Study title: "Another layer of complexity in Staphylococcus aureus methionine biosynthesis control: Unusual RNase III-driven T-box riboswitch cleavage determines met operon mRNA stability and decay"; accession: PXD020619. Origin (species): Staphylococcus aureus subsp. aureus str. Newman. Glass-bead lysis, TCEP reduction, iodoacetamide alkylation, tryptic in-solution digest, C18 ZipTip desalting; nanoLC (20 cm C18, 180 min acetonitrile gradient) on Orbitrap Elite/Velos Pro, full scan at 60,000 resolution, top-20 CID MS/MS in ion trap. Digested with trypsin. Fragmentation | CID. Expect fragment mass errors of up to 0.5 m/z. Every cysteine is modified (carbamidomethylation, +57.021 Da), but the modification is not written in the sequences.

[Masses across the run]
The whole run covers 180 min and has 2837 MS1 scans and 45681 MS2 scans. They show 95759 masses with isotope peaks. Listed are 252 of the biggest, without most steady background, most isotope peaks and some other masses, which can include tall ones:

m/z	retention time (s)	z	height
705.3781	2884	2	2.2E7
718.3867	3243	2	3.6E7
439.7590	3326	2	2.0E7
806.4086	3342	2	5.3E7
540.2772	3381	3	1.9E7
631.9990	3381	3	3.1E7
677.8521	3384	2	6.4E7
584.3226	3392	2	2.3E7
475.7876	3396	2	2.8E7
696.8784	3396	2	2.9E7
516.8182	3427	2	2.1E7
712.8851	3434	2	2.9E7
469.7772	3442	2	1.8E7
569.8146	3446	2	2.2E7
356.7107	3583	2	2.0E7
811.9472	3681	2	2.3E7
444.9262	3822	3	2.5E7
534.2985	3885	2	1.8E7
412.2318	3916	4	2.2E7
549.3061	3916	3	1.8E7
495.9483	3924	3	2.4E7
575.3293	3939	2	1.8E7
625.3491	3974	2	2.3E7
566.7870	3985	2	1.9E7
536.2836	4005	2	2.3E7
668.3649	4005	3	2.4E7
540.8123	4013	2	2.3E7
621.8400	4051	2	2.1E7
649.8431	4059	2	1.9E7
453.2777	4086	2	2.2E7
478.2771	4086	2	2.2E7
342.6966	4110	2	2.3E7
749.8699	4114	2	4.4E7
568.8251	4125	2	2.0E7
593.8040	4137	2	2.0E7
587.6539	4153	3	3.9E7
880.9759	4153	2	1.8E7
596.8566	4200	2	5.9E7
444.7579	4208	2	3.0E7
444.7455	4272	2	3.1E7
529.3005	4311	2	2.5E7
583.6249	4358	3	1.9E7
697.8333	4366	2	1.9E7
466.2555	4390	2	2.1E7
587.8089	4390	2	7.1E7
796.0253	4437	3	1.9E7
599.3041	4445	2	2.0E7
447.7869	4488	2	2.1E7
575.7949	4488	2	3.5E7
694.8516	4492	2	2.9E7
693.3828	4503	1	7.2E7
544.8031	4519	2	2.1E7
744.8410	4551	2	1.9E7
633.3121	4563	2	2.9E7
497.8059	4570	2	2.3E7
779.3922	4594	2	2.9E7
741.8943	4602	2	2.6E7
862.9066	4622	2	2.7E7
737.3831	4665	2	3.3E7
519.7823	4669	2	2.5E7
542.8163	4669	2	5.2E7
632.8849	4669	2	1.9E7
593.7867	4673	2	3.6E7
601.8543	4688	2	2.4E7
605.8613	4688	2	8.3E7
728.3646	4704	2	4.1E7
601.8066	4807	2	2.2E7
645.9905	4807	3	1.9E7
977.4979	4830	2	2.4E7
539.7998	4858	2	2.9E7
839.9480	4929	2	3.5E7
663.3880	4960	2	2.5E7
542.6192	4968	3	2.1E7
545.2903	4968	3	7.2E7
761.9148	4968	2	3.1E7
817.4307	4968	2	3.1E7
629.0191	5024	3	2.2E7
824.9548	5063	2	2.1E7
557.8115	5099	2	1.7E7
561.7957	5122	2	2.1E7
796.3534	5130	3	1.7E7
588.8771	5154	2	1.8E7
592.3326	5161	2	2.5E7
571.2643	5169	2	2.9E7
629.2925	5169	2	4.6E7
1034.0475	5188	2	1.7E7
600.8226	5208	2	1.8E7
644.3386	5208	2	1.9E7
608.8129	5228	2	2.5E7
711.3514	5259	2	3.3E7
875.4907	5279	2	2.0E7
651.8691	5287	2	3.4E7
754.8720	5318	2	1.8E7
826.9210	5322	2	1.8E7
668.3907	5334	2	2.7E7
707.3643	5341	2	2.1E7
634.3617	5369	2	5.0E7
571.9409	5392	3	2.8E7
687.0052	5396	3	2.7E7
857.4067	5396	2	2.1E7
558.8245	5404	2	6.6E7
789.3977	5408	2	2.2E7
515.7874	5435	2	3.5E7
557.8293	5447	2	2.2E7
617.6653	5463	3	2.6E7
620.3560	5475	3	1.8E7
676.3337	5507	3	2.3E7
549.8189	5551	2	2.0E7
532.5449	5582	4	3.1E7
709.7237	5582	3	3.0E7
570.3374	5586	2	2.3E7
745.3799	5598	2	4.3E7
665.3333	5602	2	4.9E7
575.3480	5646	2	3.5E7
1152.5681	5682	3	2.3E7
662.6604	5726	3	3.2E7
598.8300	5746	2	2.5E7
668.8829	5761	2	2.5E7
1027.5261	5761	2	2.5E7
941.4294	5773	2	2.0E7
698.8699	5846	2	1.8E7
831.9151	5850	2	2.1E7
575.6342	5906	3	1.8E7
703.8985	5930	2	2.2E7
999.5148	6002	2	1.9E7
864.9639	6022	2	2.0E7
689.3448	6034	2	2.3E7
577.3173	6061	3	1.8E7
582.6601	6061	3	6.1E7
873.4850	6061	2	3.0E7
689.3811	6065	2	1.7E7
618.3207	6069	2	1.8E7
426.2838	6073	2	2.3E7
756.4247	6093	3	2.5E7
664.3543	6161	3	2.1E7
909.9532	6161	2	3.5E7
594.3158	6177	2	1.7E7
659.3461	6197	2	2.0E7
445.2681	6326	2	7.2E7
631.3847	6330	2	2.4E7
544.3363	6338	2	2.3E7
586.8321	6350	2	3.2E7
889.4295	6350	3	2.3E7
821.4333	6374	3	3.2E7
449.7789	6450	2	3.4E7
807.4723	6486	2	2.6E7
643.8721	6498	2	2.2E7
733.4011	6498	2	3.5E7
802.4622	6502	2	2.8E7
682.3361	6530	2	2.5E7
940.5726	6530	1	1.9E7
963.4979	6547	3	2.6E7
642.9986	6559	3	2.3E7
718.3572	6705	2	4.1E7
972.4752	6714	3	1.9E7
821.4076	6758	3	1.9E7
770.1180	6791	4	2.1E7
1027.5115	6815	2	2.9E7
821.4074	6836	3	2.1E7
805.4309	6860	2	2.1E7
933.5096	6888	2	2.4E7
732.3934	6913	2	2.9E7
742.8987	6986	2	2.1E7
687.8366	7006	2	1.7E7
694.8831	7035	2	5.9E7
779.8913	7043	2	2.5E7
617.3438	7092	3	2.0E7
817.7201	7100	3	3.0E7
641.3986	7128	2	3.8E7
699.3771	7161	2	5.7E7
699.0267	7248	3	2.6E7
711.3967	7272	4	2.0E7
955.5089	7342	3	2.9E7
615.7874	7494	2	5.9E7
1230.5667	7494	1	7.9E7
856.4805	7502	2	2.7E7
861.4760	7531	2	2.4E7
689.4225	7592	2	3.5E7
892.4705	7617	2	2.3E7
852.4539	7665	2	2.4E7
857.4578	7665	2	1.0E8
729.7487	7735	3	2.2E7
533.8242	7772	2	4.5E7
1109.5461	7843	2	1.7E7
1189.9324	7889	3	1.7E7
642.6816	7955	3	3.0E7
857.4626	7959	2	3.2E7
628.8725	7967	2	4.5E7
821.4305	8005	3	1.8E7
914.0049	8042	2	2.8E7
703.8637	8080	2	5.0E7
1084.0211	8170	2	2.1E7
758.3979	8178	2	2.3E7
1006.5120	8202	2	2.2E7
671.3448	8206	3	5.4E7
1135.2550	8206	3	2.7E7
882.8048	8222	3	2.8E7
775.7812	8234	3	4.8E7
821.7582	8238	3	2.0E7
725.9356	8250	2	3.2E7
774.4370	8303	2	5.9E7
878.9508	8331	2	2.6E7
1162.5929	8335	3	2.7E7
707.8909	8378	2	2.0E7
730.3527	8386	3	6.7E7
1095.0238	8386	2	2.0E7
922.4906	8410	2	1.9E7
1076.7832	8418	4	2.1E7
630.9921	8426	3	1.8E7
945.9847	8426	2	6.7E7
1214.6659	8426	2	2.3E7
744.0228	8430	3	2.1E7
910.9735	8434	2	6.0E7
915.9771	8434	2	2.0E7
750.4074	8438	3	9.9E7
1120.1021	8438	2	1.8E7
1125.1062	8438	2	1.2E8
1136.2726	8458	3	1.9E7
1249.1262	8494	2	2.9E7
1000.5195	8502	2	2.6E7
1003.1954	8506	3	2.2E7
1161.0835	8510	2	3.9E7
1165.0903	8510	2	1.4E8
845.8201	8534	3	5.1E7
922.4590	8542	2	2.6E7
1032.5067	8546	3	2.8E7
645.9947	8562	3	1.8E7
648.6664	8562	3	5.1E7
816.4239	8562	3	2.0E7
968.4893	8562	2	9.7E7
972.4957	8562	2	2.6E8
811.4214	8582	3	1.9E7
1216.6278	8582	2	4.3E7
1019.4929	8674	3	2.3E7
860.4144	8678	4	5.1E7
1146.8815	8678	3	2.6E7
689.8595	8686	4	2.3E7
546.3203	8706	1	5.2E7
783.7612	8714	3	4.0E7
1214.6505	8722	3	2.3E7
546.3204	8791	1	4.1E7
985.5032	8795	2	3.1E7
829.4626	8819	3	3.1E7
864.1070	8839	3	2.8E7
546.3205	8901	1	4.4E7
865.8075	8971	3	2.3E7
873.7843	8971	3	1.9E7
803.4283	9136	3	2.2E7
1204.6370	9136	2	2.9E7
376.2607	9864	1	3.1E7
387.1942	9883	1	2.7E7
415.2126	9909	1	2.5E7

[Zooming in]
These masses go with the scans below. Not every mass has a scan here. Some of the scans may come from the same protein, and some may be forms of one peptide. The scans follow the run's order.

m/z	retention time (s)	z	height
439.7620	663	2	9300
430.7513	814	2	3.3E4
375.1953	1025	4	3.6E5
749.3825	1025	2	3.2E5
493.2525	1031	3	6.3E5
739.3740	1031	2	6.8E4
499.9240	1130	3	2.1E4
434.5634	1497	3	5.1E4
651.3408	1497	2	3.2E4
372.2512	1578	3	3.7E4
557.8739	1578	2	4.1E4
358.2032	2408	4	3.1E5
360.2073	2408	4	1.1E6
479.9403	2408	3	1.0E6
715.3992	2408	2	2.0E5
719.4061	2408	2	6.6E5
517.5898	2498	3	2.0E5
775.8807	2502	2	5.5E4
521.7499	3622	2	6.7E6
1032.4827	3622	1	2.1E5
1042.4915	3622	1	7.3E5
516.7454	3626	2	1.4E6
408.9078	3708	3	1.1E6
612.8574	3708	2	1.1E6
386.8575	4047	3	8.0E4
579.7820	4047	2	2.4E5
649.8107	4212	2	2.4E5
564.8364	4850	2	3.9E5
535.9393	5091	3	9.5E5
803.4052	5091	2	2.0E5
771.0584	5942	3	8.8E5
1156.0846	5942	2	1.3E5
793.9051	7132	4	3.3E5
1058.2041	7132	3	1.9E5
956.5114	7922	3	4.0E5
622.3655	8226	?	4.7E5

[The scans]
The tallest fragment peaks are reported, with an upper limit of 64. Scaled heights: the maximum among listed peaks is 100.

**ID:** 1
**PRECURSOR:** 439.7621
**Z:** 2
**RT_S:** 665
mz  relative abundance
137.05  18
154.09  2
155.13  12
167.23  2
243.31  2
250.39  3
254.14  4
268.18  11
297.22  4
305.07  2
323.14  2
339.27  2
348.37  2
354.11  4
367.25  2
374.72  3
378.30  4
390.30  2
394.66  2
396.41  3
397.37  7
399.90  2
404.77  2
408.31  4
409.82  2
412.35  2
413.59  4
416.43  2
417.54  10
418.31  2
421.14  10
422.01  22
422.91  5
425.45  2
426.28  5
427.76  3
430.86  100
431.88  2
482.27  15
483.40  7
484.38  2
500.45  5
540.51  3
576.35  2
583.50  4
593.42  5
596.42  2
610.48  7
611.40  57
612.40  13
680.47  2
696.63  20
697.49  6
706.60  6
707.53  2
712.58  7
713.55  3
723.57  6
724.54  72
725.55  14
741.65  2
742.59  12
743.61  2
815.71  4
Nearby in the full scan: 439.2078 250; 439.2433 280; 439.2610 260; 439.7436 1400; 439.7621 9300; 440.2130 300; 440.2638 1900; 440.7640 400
Labelled peaks: 155.13 = y1, 268.18 = b2 or y2, 339.27 = b3, 378.30 = y3-18, 396.41 = y3, 408.31 = b4-18, 426.28 = b4, 430.86 = parent-18^2+, 540.51 = y5, 611.40 = y6, 612.40 = y6 M+1, 712.58 = y7, 713.55 = y7 M+1, 724.54 = b7, 725.55 = b7 M+1
Sequence: R[Label:13C(6)15N(4)]TASGQLK[Label:13C(6)15N(2)]
Posterior probability: 0.99
Source protein: Large ribosomal subunit protein bL35 (rpmI, A6QHL3)

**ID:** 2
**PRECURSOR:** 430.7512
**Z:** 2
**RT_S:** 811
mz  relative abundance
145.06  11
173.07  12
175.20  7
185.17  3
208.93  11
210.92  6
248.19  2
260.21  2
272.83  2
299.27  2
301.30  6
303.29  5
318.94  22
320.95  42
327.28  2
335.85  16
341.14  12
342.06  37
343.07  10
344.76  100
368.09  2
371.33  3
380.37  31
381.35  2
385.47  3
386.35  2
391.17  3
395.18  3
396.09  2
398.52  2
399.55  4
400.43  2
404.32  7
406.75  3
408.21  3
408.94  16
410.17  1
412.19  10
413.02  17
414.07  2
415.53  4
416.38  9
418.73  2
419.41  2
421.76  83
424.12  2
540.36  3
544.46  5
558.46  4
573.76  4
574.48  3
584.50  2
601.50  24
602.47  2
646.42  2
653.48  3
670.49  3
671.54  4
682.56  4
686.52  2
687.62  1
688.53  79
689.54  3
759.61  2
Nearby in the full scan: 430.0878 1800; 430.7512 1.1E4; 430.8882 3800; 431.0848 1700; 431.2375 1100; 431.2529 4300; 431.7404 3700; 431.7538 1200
Labelled peaks: 145.06 = a2, 173.07 = b2, 175.20 = y1, 260.21 = b3, 299.27 = b4-18, 301.30 = y5^2+, 303.29 = y2, 335.85 = y6-18^2+, 344.76 = y6^2+, 380.37 = y7^2+, 416.38 = y3, 421.76 = parent-18^2+, 540.36 = b6-18, 544.46 = y4, 558.46 = b6, 601.50 = y5, 602.47 = y5 M+1, 670.49 = y6-18, 671.54 = y6-17, 686.52 = b7, 688.53 = y6, 689.54 = y6 M+1, 759.61 = y7
Sequence: TASGQLKR
Posterior probability: 0.99
Source protein: Large ribosomal subunit protein bL35 (rpmI, A6QHL3)

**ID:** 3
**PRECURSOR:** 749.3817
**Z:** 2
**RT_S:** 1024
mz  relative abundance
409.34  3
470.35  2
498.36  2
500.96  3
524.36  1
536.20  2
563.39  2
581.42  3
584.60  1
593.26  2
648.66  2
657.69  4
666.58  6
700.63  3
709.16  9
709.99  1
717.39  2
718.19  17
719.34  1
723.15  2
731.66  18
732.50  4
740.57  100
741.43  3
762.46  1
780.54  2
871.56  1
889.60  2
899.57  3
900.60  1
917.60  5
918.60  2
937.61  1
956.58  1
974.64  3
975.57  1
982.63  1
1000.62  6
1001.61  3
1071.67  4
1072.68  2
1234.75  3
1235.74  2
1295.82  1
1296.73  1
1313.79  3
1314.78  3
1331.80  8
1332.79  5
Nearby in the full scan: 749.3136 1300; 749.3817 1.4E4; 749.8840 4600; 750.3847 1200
Labelled peaks: 498.36 = b4, 500.96 = y9^2+, 524.36 = y4, 581.42 = y5, 666.58 = y12^2+, 740.57 = parent-18^2+, 780.54 = b7, 889.60 = a8, 899.57 = b8-18, 917.60 = b8, 918.60 = b8 M+1, 956.58 = b9-18, 974.64 = b9, 975.57 = b9 M+1, 1000.62 = y9, 1001.61 = y9 M+1, 1234.75 = y11, 1235.74 = y11 M+1, 1313.79 = b12, 1331.80 = y12, 1332.79 = y12 M+1
Sequence: R[Label:13C(6)15N(4)]PYAPGQHGPNQR[Label:13C(6)15N(4)]
Posterior probability: 0.99
Source protein: Small ribosomal subunit protein uS4 (rpsD, A6QHQ3)

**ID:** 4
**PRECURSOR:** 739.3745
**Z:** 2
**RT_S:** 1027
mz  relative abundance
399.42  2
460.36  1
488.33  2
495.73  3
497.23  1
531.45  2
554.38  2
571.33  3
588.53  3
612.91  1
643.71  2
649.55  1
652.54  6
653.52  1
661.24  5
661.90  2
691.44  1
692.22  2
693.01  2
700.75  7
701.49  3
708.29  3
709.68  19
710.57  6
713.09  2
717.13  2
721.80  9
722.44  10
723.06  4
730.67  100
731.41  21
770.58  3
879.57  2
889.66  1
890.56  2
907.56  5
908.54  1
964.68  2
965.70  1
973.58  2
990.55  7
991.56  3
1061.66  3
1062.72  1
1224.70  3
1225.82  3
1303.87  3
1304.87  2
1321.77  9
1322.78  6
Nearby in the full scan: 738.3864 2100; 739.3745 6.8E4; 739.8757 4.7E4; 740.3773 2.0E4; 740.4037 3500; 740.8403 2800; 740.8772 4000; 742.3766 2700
Labelled peaks: 488.33 = b4, 571.33 = y5, 730.67 = parent-18^2+, 770.58 = b7, 907.56 = b8, 908.54 = b8 M+1, 990.55 = y9, 991.56 = y9 M+1, 1224.70 = y11, 1321.77 = y12, 1322.78 = y12 M+1
Sequence: RPYAPGQHGPNQR
Posterior probability: 0.99
Source protein: Small ribosomal subunit protein uS4 (rpsD, A6QHQ3)

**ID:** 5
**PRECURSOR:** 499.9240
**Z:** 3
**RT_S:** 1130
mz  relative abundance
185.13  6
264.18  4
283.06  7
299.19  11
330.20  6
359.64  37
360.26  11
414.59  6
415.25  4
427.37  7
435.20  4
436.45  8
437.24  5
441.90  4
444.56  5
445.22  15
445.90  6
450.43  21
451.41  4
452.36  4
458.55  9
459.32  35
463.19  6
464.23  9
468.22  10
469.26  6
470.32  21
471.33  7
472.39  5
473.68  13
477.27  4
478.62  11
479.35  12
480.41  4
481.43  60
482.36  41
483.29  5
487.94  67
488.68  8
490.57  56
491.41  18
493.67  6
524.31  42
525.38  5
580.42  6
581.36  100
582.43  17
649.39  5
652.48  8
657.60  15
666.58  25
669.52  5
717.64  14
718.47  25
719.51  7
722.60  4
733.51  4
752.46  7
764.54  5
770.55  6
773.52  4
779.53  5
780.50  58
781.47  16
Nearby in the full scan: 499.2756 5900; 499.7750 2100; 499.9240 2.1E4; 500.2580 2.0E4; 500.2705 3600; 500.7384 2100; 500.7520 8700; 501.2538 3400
The same neutral mass as scan 3, in a different charge state, but 2 min later. Recurring here: scan 3's b7, y4, y5 and y12^2+.
Labelled peaks: 185.13 = y1, 264.18 = b2, 359.64 = y6^2+, 450.43 = b8-18^2+, 452.36 = y8^2+, 459.32 = b8^2+, 470.32 = a4, 487.94 = b9^2+, 524.31 = y4, 525.38 = y4 M+1, 581.36 = y5, 582.43 = y5 M+1, 652.48 = b6, 657.60 = b12^2+, 666.58 = y12^2+, 718.47 = y6, 719.51 = y6 M+1, 780.50 = b7, 781.47 = b7 M+1
Sequence: R[Label:13C(6)15N(4)]PYAPGQHGPNQR[Label:13C(6)15N(4)]
Posterior probability: 0.99
Source protein: Small ribosomal subunit protein uS4 (rpsD, A6QHQ3)

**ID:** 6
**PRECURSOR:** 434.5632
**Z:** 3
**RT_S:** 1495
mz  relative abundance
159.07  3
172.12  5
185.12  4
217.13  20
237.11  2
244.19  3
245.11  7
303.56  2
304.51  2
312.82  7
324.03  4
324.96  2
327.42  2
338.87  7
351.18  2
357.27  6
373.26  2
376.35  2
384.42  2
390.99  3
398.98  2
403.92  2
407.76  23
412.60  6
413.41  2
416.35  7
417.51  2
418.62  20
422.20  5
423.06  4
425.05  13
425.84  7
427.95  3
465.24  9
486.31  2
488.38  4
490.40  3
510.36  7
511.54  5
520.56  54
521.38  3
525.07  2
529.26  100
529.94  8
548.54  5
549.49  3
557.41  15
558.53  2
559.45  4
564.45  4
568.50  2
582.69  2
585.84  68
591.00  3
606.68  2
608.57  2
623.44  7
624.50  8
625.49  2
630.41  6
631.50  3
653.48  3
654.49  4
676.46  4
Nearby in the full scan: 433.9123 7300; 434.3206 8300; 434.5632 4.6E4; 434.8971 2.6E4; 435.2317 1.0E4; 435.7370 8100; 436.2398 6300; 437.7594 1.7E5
Labelled peaks: 185.12 = y1, 217.13 = a2, 245.11 = b2, 407.76 = y6^2+, 465.24 = y7^2+, 520.56 = y8-18^2+, 529.26 = y8^2+, 564.45 = y4, 585.84 = y9^2+
Sequence: MIQDLHK[Label:13C(6)15N(2)]QDR[Label:13C(6)15N(4)]
Posterior probability: 0.99
Source protein: Ribosome-binding factor A (rbfA, A6QGG9)

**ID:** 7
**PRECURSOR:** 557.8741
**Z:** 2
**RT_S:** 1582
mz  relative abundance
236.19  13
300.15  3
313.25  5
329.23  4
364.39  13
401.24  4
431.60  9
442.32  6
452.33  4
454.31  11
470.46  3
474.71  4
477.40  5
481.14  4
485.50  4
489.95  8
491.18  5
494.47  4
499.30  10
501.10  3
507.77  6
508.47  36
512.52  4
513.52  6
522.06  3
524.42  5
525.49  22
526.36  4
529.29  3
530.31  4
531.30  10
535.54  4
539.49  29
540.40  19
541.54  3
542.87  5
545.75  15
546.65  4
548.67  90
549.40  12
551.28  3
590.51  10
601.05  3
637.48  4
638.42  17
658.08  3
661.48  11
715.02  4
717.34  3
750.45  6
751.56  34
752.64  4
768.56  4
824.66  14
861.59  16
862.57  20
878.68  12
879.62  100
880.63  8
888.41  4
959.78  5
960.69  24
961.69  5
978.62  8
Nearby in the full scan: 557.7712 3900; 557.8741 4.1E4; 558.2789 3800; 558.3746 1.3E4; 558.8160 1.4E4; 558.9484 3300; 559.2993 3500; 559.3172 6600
Labelled peaks: 236.19 = b2, 364.39 = b3, 454.31 = y3, 477.40 = b4, 508.47 = y8^2+, 525.49 = y4, 526.36 = y4 M+1, 548.67 = parent-18^2+, 590.51 = b5, 638.42 = y5, 661.48 = b6, 751.56 = y6, 752.64 = y6 M+1, 824.66 = b7, 861.59 = y7-18, 862.57 = y7-17, 879.62 = y7, 880.63 = y7 M+1, 960.69 = b8, 961.69 = b8 M+1
Sequence: VK[Label:13C(6)15N(2)]QLLAYK[Label:13C(6)15N(2)]K[Label:13C(6)15N(2)]
Posterior probability: 0.99
Source protein: Large ribosomal subunit protein bL35 (rpmI, A6QHL3)

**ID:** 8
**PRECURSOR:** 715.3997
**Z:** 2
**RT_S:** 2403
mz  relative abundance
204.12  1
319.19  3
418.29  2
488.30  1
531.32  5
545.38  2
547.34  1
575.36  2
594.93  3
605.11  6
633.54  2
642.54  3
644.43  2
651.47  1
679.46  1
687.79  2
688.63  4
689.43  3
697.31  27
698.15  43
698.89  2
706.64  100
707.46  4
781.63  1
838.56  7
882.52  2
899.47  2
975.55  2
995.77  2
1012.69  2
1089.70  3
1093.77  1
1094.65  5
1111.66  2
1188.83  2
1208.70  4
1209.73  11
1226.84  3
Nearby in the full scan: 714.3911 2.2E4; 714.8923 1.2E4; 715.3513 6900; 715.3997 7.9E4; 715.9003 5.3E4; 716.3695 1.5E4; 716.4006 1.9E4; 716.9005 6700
Labelled peaks: 204.12 = y2, 319.19 = y3, 418.29 = y4, 531.32 = y5, 545.38 = y10^2+, 575.36 = b5-17, 594.93 = y11^2+, 706.64 = parent-18^2+, 838.56 = y8, 882.52 = b8-17, 899.47 = b8, 975.55 = y9, 1089.70 = y10, 1094.65 = b10-17, 1111.66 = b10, 1208.70 = b11-18, 1209.73 = b11-17, 1226.84 = b11
Sequence: QLVNHGHILVDGK
Posterior probability: 0.99
Source protein: Small ribosomal subunit protein uS4 (rpsD, A6QHQ3)

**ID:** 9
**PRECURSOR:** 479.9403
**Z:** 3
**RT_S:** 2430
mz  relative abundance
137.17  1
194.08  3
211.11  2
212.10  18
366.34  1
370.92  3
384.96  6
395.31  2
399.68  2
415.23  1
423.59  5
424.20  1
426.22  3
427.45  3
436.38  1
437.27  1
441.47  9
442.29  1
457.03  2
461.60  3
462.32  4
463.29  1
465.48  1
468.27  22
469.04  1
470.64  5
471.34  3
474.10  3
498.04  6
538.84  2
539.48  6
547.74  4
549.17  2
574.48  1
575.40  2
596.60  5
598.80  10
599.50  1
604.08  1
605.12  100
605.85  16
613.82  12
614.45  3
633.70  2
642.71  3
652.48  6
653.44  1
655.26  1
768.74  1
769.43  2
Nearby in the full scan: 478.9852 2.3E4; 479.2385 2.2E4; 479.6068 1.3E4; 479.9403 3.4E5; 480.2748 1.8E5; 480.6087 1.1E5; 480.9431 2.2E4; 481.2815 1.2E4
Compared with scan 8, the neutral mass is about 8.01 Da heavier. Shifted by that mass, divided by the ion's charge: scan 8's y2 to 212.10, y4 to 426.22, y5 to 539.48, y11^2+ to 598.80.
Labelled peaks: 194.08 = y2-18, 212.10 = y2, 426.22 = y4, 441.47 = b8-18^2+, 474.10 = parent-18^3+, 539.48 = y5, 598.80 = y11^2+, 605.12 = b11-18^2+, 613.82 = b11^2+, 652.48 = y6, 653.44 = y6 M+1, 769.43 = b7-17
Sequence: QLVNHGHILVDGK[Label:13C(6)15N(2)]
Posterior probability: 0.99
Source protein: Small ribosomal subunit protein uS4 (rpsD, A6QHQ3)

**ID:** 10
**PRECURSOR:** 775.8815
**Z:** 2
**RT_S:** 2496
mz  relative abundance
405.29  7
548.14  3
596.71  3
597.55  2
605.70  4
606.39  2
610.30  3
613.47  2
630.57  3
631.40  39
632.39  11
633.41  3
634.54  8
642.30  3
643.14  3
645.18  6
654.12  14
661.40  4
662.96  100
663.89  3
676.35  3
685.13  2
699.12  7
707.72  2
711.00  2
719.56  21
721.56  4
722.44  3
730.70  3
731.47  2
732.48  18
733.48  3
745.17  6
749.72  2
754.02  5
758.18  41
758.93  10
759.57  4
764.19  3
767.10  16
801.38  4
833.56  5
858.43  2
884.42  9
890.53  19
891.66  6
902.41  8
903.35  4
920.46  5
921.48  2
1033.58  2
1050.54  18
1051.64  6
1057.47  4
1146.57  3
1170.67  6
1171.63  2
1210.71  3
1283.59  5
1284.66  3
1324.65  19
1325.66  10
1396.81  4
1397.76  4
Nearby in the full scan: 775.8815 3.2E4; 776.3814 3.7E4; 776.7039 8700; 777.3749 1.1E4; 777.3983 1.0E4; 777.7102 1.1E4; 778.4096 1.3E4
Labelled peaks: 405.29 = y3, 613.47 = y5-18, 631.40 = y5, 632.39 = y5 M+1, 634.54 = y11^2+, 654.12 = y12-18^2+, 661.40 = b6, 662.96 = y12^2+, 719.56 = y13^2+, 732.48 = y6, 733.48 = y6 M+1, 767.10 = parent-18^2+, 801.38 = b8-18, 833.56 = y7, 890.53 = y8, 891.66 = y8 M+1, 902.41 = b9-18, 903.35 = b9-18 M+1, 920.46 = b9, 921.48 = b9 M+1, 1033.58 = y9-17, 1050.54 = y9, 1051.64 = y9 M+1, 1146.57 = b11, 1210.71 = y10, 1283.59 = b12, 1284.66 = b12 M+1, 1324.65 = y12, 1325.66 = y12 M+1, 1396.81 = b13, 1397.76 = b13 M+1
Sequence: LIGGCCGTTPEHIK[Label:13C(6)15N(2)]
Posterior probability: 0.99
Source protein: 5-methyltetrahydrofolate-homocysteine methyltransferase (metH, A0A0H3KAS5)

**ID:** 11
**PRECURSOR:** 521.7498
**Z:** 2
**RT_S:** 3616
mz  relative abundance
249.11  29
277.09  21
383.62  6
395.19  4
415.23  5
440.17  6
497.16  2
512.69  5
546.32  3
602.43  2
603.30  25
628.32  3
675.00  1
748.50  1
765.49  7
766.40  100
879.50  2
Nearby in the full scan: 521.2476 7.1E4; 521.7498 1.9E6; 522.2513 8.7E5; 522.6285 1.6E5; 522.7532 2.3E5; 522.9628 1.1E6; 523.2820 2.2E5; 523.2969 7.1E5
Labelled peaks: 249.11 = a2, 277.09 = b2, 383.62 = y6^2+, 415.23 = y3, 497.16 = b4, 512.69 = parent-18^2+, 546.32 = y4, 603.30 = y5, 628.32 = b5, 766.40 = y6, 879.50 = y7
Sequence: YLYGMTER[Label:13C(6)15N(4)]
Posterior probability: 0.99
Source protein: Small ribosomal subunit protein uS4 (rpsD, A6QHQ3)

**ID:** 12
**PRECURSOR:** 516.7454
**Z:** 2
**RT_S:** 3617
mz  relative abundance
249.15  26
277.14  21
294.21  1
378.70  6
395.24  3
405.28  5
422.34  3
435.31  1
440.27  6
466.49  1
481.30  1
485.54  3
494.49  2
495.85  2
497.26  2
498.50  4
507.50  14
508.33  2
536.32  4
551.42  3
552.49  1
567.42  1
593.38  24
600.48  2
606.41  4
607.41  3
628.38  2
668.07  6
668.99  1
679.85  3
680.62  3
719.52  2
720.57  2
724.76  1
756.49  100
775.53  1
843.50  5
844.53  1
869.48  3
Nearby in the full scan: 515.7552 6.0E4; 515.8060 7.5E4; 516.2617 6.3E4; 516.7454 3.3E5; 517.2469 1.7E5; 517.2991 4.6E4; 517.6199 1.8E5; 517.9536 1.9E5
Compared with scan 11, this peptide measures about 10.01 Da lighter. Recurring here: that scan's b2, b4 and b5. Shifted by that mass, divided by the ion's charge: scan 11's y3 to 405.28, y4 to 536.32, y5 to 593.38, y6 to 756.49, y6^2+ to 378.70.
Labelled peaks: 249.15 = a2, 277.14 = b2, 378.70 = y6^2+, 405.28 = y3, 422.34 = b3-18, 440.27 = b3, 497.26 = b4, 536.32 = y4, 593.38 = y5, 628.38 = b5, 756.49 = y6, 869.48 = y7
Sequence: YLYGMTER
Posterior probability: 0.99
Source protein: Small ribosomal subunit protein uS4 (rpsD, A6QHQ3)

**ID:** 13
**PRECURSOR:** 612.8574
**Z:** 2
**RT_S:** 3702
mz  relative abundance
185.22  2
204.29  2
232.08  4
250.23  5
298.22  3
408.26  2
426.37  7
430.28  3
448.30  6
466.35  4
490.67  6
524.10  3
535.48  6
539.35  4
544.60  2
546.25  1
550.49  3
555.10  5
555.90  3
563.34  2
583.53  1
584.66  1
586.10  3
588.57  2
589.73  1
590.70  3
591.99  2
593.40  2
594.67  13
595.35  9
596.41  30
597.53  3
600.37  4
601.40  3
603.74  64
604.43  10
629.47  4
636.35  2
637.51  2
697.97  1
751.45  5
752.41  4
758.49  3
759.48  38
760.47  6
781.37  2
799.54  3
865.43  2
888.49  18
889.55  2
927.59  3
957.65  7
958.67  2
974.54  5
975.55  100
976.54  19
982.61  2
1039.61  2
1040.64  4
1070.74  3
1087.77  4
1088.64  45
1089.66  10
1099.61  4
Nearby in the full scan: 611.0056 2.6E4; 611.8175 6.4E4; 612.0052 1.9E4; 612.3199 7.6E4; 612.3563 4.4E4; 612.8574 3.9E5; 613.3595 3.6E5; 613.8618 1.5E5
Labelled peaks: 250.23 = b2, 298.22 = y2, 426.37 = y3, 448.30 = b4-18, 466.35 = b4, 539.35 = y4, 596.41 = y5, 597.53 = y5 M+1, 603.74 = parent-18^2+, 629.47 = b5, 759.48 = y6, 760.47 = y6 M+1, 799.54 = b7, 888.49 = y7, 889.55 = y7 M+1, 927.59 = b8, 975.55 = y8, 976.54 = y8 M+1, 1040.64 = b9, 1088.64 = y9, 1089.66 = y9 M+1
Sequence: K[Label:13C(6)15N(2)]LSEYGLQLR[Label:13C(6)15N(4)]
Posterior probability: 0.99
Source protein: Small ribosomal subunit protein uS4 (rpsD, A6QHQ3)

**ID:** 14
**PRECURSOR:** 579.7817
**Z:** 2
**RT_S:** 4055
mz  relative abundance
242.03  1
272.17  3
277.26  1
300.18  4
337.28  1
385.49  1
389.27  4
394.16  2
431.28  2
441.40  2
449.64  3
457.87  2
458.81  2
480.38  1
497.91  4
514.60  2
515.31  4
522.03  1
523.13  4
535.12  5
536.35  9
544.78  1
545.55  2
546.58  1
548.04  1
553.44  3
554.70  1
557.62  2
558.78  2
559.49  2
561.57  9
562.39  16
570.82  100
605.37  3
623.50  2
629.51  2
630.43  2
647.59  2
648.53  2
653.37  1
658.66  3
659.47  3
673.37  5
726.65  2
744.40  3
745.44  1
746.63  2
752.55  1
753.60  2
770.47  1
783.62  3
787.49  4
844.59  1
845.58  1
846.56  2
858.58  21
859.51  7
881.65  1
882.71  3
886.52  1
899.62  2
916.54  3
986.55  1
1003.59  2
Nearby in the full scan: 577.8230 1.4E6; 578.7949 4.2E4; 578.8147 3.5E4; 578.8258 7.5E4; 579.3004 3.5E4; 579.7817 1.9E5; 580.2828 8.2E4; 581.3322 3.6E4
Labelled peaks: 389.27 = y3, 458.81 = y7^2+, 515.31 = y8^2+, 536.35 = y4, 570.82 = parent-18^2+, 605.37 = b5-18, 673.37 = y5, 787.49 = y6, 916.54 = y7
Sequence: ELENHFFGR[Label:13C(6)15N(4)]
Posterior probability: 0.99
Source protein: Alpha-acetolactate synthase (alsS, A0A0H3KI69)

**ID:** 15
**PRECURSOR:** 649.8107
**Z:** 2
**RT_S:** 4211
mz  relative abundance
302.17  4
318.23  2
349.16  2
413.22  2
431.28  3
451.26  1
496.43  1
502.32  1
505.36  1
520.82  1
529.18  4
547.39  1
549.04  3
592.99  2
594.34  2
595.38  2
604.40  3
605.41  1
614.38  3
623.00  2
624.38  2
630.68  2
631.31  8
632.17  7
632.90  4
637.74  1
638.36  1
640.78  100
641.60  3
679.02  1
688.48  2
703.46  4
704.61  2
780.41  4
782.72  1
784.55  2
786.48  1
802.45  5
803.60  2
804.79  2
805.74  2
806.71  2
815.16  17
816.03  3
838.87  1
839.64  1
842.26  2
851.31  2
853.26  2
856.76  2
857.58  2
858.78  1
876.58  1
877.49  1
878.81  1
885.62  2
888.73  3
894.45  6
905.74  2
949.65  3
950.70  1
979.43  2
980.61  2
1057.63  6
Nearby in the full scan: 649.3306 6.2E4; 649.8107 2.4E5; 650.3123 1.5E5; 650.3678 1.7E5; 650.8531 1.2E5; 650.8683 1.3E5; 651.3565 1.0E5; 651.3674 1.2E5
Labelled peaks: 302.17 = y2, 413.22 = y3-18, 431.28 = y3, 631.31 = b5-17, 640.78 = parent-18^2+, 780.41 = y6, 894.45 = y7, 979.43 = b8-18, 980.61 = b8-18 M+1, 1057.63 = y8
Sequence: QLYNEGYEFK[Label:13C(6)15N(2)]
Posterior probability: 0.99
Source protein: Uncharacterized protein (NWMN_0575, A0A0H3K6J3)

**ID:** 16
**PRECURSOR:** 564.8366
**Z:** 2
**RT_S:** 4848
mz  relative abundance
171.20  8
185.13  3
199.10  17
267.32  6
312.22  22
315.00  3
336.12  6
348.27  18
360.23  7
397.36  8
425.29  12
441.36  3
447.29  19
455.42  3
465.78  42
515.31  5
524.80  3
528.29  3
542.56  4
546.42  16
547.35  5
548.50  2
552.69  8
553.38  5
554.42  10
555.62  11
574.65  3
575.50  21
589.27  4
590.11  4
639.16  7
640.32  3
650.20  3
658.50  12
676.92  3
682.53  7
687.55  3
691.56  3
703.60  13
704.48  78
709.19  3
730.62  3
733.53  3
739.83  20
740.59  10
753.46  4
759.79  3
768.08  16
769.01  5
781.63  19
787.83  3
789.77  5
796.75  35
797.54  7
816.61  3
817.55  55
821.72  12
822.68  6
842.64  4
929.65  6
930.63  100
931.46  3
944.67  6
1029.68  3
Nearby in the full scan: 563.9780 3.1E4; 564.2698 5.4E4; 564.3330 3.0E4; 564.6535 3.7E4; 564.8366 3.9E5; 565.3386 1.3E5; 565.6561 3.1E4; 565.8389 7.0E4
Labelled peaks: 171.20 = a2, 185.13 = y1, 199.10 = b2, 312.22 = b3, 348.27 = y2, 397.36 = a4, 425.29 = b4, 447.29 = y3, 465.78 = y7^2+, 554.42 = b5, 575.50 = y4, 682.53 = b6, 704.48 = y5, 781.63 = b7, 817.55 = y6, 930.63 = y7, 931.46 = y7 M+1, 944.67 = b8, 1029.68 = y8
Sequence: VVLIEQVYR[Label:13C(6)15N(4)]
Posterior probability: 0.99
Source protein: Ribosomal RNA large subunit methyltransferase H (rlmH, A6QD63)

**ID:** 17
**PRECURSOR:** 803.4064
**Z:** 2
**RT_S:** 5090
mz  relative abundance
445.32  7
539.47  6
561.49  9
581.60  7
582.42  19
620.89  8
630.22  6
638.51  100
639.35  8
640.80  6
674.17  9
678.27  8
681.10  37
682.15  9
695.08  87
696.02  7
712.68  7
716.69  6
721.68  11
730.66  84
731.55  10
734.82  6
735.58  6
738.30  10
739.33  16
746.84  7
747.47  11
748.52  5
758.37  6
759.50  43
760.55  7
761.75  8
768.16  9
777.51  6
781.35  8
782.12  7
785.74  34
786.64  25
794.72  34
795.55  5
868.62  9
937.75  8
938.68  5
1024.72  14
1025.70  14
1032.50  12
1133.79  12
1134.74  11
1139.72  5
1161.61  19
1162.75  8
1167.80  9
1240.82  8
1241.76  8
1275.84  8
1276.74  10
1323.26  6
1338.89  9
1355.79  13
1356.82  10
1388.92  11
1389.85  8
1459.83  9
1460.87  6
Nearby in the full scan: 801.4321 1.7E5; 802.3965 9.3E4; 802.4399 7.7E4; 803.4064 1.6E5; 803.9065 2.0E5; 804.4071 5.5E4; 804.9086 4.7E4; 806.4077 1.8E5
Labelled peaks: 445.32 = y4, 561.49 = y9-18^2+, 582.42 = b5, 620.89 = y10^2+, 638.51 = b10^2+, 695.08 = b11^2+, 730.66 = b12^2+, 738.30 = b6, 794.72 = parent-18^2+, 868.62 = y7, 1024.72 = y8, 1032.50 = b8, 1139.72 = y9, 1161.61 = b9, 1162.75 = b9 M+1, 1240.82 = y10, 1275.84 = b10, 1355.79 = y11, 1356.82 = y11 M+1, 1388.92 = b11, 1389.85 = b11 M+1, 1459.83 = b12, 1460.87 = b12 M+1
Sequence: HLDTDRFFENIAK
Posterior probability: 0.99
Source protein: 5-methyltetrahydrofolate-homocysteine methyltransferase (metH, A0A0H3KAS5)

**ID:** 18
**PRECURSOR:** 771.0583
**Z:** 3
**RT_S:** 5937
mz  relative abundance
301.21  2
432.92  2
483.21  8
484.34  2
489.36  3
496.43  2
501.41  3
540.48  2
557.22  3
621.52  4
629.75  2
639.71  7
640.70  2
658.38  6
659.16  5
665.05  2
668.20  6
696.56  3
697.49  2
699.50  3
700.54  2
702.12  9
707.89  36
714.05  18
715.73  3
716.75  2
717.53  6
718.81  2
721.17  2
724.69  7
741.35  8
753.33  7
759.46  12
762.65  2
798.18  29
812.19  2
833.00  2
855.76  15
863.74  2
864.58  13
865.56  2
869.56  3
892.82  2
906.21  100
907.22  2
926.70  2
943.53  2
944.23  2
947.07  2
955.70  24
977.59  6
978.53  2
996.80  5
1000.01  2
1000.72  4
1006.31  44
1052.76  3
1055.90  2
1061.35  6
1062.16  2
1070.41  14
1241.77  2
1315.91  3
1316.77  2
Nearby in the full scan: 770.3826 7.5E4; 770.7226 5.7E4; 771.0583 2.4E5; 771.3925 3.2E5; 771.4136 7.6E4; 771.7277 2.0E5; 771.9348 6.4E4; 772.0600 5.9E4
Labelled peaks: 301.21 = b3, 432.92 = y6^2+, 501.41 = b5, 540.48 = y4-17, 668.20 = b13^2+, 707.89 = y18-18^3+, 714.05 = y18^3+, 724.69 = b14^2+, 741.35 = y12^2+, 798.18 = b15^2+ or y13^2+, 855.76 = y14^2+, 864.58 = y6, 865.56 = y6 M+1, 906.21 = y15^2+, 955.70 = y16^2+, 977.59 = y7, 978.53 = y7 M+1, 996.80 = b9, 1006.31 = y17^2+, 1070.41 = y18^2+, 1315.91 = y11, 1316.77 = y11 M+1
Sequence: TAQTVTDLR[Label:13C(6)15N(4)]PAGIIFCENER[Label:13C(6)15N(4)]
Posterior probability: 0.99
Source protein: Uncharacterized protein (NWMN_1477, A0A0H3KGR8)

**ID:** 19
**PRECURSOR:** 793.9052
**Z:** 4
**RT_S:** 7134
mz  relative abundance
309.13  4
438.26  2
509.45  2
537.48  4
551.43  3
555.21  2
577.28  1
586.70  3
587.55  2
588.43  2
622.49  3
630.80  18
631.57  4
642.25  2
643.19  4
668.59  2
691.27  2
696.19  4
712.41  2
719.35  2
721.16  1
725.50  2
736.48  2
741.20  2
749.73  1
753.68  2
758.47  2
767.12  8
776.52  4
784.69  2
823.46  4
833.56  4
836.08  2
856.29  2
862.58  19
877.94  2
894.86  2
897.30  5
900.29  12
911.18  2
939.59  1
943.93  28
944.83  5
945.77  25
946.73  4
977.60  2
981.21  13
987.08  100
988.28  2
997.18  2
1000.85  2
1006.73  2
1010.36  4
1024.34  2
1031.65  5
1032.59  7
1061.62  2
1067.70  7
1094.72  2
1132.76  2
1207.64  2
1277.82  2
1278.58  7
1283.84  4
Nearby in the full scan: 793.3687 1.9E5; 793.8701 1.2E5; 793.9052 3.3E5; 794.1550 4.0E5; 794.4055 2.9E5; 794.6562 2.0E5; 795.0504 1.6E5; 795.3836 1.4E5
Labelled peaks: 555.21 = y4, 588.43 = b5, 630.80 = y15^3+, 767.12 = y12^2+, 823.46 = y13^2+, 833.56 = y20^3+, 862.58 = y21^3+, 897.30 = y14^2+, 900.29 = y22^3+, 943.93 = y23^3+, 945.77 = y15^2+, 981.21 = y24-18^3+ or y24-17^3+, 987.08 = y24^3+, 1010.36 = y16^2+, 1067.70 = y17^2+
Sequence: TIEMISEK[Label:13C(6)15N(2)]VDEPFINQQHLDELEQLR[Label:13C(6)15N(4)]
Posterior probability: 0.99
Source protein: Alpha-acetolactate synthase (alsS, A0A0H3KI69)

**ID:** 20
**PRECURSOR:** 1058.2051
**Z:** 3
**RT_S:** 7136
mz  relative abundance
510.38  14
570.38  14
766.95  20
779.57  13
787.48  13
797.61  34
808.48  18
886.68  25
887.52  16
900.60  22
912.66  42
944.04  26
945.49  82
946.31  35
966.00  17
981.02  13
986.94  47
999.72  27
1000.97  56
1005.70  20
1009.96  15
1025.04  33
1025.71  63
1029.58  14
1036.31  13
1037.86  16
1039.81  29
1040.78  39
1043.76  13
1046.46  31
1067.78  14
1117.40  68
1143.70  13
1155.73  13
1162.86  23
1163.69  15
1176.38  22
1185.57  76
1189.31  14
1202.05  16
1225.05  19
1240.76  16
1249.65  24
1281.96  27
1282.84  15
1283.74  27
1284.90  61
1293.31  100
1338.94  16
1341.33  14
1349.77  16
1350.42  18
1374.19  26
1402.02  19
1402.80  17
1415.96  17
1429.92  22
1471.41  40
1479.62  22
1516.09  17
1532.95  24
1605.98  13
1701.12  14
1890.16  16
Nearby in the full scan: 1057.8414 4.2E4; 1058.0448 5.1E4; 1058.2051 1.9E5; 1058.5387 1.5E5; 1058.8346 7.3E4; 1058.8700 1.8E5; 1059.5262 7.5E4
Same neutral mass as scan 19, at another charge and at about the same time. Shared peaks include scan 19's y12^2+, y15^2+, y17^2+, y22^3+, y23^3+ and y24^3+.
Labelled peaks: 570.38 = b5-18, 766.95 = y12^2+, 779.57 = y6-18, 797.61 = y6, 900.60 = y22^3+, 912.66 = y7, 944.04 = y23^3+, 945.49 = y15^2+, 986.94 = y24^3+, 1025.71 = y8, 1039.81 = b9, 1067.78 = y17^2+, 1117.40 = y18^2+, 1162.86 = y9, 1163.69 = y9 M+1, 1176.38 = y19-18^2+, 1185.57 = y19^2+, 1240.76 = y20-18^2+, 1249.65 = y20^2+, 1283.74 = b11, 1293.31 = y21^2+, 1349.77 = y22^2+, 1374.19 = b23^2+, 1532.95 = y12, 1890.16 = y15
Sequence: TIEMISEK[Label:13C(6)15N(2)]VDEPFINQQHLDELEQLR[Label:13C(6)15N(4)]
Posterior probability: 0.99
Source protein: Alpha-acetolactate synthase (alsS, A0A0H3KI69)

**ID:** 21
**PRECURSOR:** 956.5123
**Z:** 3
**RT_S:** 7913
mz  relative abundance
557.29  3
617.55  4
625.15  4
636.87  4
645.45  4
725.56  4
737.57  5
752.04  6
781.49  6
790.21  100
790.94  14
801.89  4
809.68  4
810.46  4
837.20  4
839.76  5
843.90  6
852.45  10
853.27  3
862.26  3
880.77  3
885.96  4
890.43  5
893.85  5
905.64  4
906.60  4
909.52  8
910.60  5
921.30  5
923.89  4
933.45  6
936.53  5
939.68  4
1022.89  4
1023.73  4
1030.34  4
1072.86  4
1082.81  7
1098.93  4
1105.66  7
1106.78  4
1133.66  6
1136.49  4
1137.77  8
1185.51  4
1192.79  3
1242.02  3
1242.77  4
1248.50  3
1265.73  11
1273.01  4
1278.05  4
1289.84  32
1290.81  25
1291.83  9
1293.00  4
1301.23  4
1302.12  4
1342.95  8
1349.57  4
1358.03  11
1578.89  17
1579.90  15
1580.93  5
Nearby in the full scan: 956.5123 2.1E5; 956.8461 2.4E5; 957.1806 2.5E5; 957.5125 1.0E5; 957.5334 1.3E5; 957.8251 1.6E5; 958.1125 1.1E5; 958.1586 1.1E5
Labelled peaks: 737.57 = b14^2+, 790.21 = y14^2+, 906.60 = b8, 909.52 = y8, 910.60 = y8 M+1, 1133.66 = b10, 1137.77 = y10, 1265.73 = y11, 1289.84 = b12, 1290.81 = b12 M+1, 1578.89 = y14, 1579.90 = y14 M+1
Sequence: AISLCQK[Label:13C(6)15N(2)]PNLGVPSEQDINDVIEAIK[Label:13C(6)15N(2)]
Posterior probability: 0.90
Source protein: Alpha-acetolactate synthase (alsS, A0A0H3KI69)

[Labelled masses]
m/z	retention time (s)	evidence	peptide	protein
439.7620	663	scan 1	R[Label:13C(6)15N(4)]TASGQLK[Label:13C(6)15N(2)]	rpmI
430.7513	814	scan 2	TASGQLKR	rpmI
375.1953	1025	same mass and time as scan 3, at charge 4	R[Label:13C(6)15N(4)]PYAPGQHGPNQR[Label:13C(6)15N(4)]	rpsD
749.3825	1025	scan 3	R[Label:13C(6)15N(4)]PYAPGQHGPNQR[Label:13C(6)15N(4)]	rpsD
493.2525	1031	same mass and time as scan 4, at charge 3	RPYAPGQHGPNQR	rpsD
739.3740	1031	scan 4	RPYAPGQHGPNQR	rpsD
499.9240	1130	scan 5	R[Label:13C(6)15N(4)]PYAPGQHGPNQR[Label:13C(6)15N(4)]	rpsD
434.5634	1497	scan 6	MIQDLHK[Label:13C(6)15N(2)]QDR[Label:13C(6)15N(4)]	rbfA
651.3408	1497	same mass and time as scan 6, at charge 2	MIQDLHK[Label:13C(6)15N(2)]QDR[Label:13C(6)15N(4)]	rbfA
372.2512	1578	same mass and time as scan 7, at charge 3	VK[Label:13C(6)15N(2)]QLLAYK[Label:13C(6)15N(2)]K[Label:13C(6)15N(2)]	rpmI
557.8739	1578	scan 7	VK[Label:13C(6)15N(2)]QLLAYK[Label:13C(6)15N(2)]K[Label:13C(6)15N(2)]	rpmI
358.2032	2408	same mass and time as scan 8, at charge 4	QLVNHGHILVDGK	rpsD
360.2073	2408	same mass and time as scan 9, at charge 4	QLVNHGHILVDGK[Label:13C(6)15N(2)]	rpsD
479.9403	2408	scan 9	QLVNHGHILVDGK[Label:13C(6)15N(2)]	rpsD
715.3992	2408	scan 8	QLVNHGHILVDGK	rpsD
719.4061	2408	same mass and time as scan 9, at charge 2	QLVNHGHILVDGK[Label:13C(6)15N(2)]	rpsD
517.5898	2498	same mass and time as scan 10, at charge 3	LIGGCCGTTPEHIK[Label:13C(6)15N(2)]	metH
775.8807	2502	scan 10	LIGGCCGTTPEHIK[Label:13C(6)15N(2)]	metH
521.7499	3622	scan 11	YLYGMTER[Label:13C(6)15N(4)]	rpsD
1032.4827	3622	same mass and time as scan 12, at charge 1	YLYGMTER	rpsD
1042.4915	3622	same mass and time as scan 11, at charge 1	YLYGMTER[Label:13C(6)15N(4)]	rpsD
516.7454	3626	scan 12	YLYGMTER	rpsD
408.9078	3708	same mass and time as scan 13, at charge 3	K[Label:13C(6)15N(2)]LSEYGLQLR[Label:13C(6)15N(4)]	rpsD
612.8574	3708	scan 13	K[Label:13C(6)15N(2)]LSEYGLQLR[Label:13C(6)15N(4)]	rpsD
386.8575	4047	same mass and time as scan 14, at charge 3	ELENHFFGR[Label:13C(6)15N(4)]	alsS
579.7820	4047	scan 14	ELENHFFGR[Label:13C(6)15N(4)]	alsS
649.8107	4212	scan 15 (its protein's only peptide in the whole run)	QLYNEGYEFK[Label:13C(6)15N(2)]	Uncharacterized protein (A0A0H3K6J3) (rests on one peptide)
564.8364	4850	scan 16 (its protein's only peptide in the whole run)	VVLIEQVYR[Label:13C(6)15N(4)]	rlmH (rests on one peptide)
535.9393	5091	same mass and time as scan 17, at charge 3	HLDTDRFFENIAK	metH
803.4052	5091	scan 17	HLDTDRFFENIAK	metH
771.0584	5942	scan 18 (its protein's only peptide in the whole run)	TAQTVTDLR[Label:13C(6)15N(4)]PAGIIFCENER[Label:13C(6)15N(4)]	Uncharacterized protein (A0A0H3KGR8) (rests on one peptide)
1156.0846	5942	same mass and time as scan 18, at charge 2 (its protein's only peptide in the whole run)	TAQTVTDLR[Label:13C(6)15N(4)]PAGIIFCENER[Label:13C(6)15N(4)]	Uncharacterized protein (A0A0H3KGR8) (rests on one peptide)
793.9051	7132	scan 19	TIEMISEK[Label:13C(6)15N(2)]VDEPFINQQHLDELEQLR[Label:13C(6)15N(4)]	alsS
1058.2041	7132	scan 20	TIEMISEK[Label:13C(6)15N(2)]VDEPFINQQHLDELEQLR[Label:13C(6)15N(4)]	alsS
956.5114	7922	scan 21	AISLCQK[Label:13C(6)15N(2)]PNLGVPSEQDINDVIEAIK[Label:13C(6)15N(2)]	alsS
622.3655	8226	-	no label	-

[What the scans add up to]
- Scans 1, 2 and 7: 3 peptides of Large ribosomal subunit protein bL35 (rpmI, A6QHL3). These scans cover residues 16-24 and 58-66 of its 66 residues.
- Scans 3, 4, 5, 8, 9, 11, 12 and 13: 4 peptides of Small ribosomal subunit protein uS4 (rpsD, A6QHQ3). These scans cover residues 29-41, 43-52, 59-66 and 112-124 of its 200 residues.
- Scans 10 and 17: 2 peptides of 5-methyltetrahydrofolate-homocysteine methyltransferase (metH, A0A0H3KAS5). These scans cover residues 263-276 and 332-344 of its 613 residues.
- Scans 14, 19, 20 and 21: 3 peptides of Alpha-acetolactate synthase (alsS, A0A0H3KI69). These scans cover residues 175-200, 246-254 and 323-348 of its 554 residues.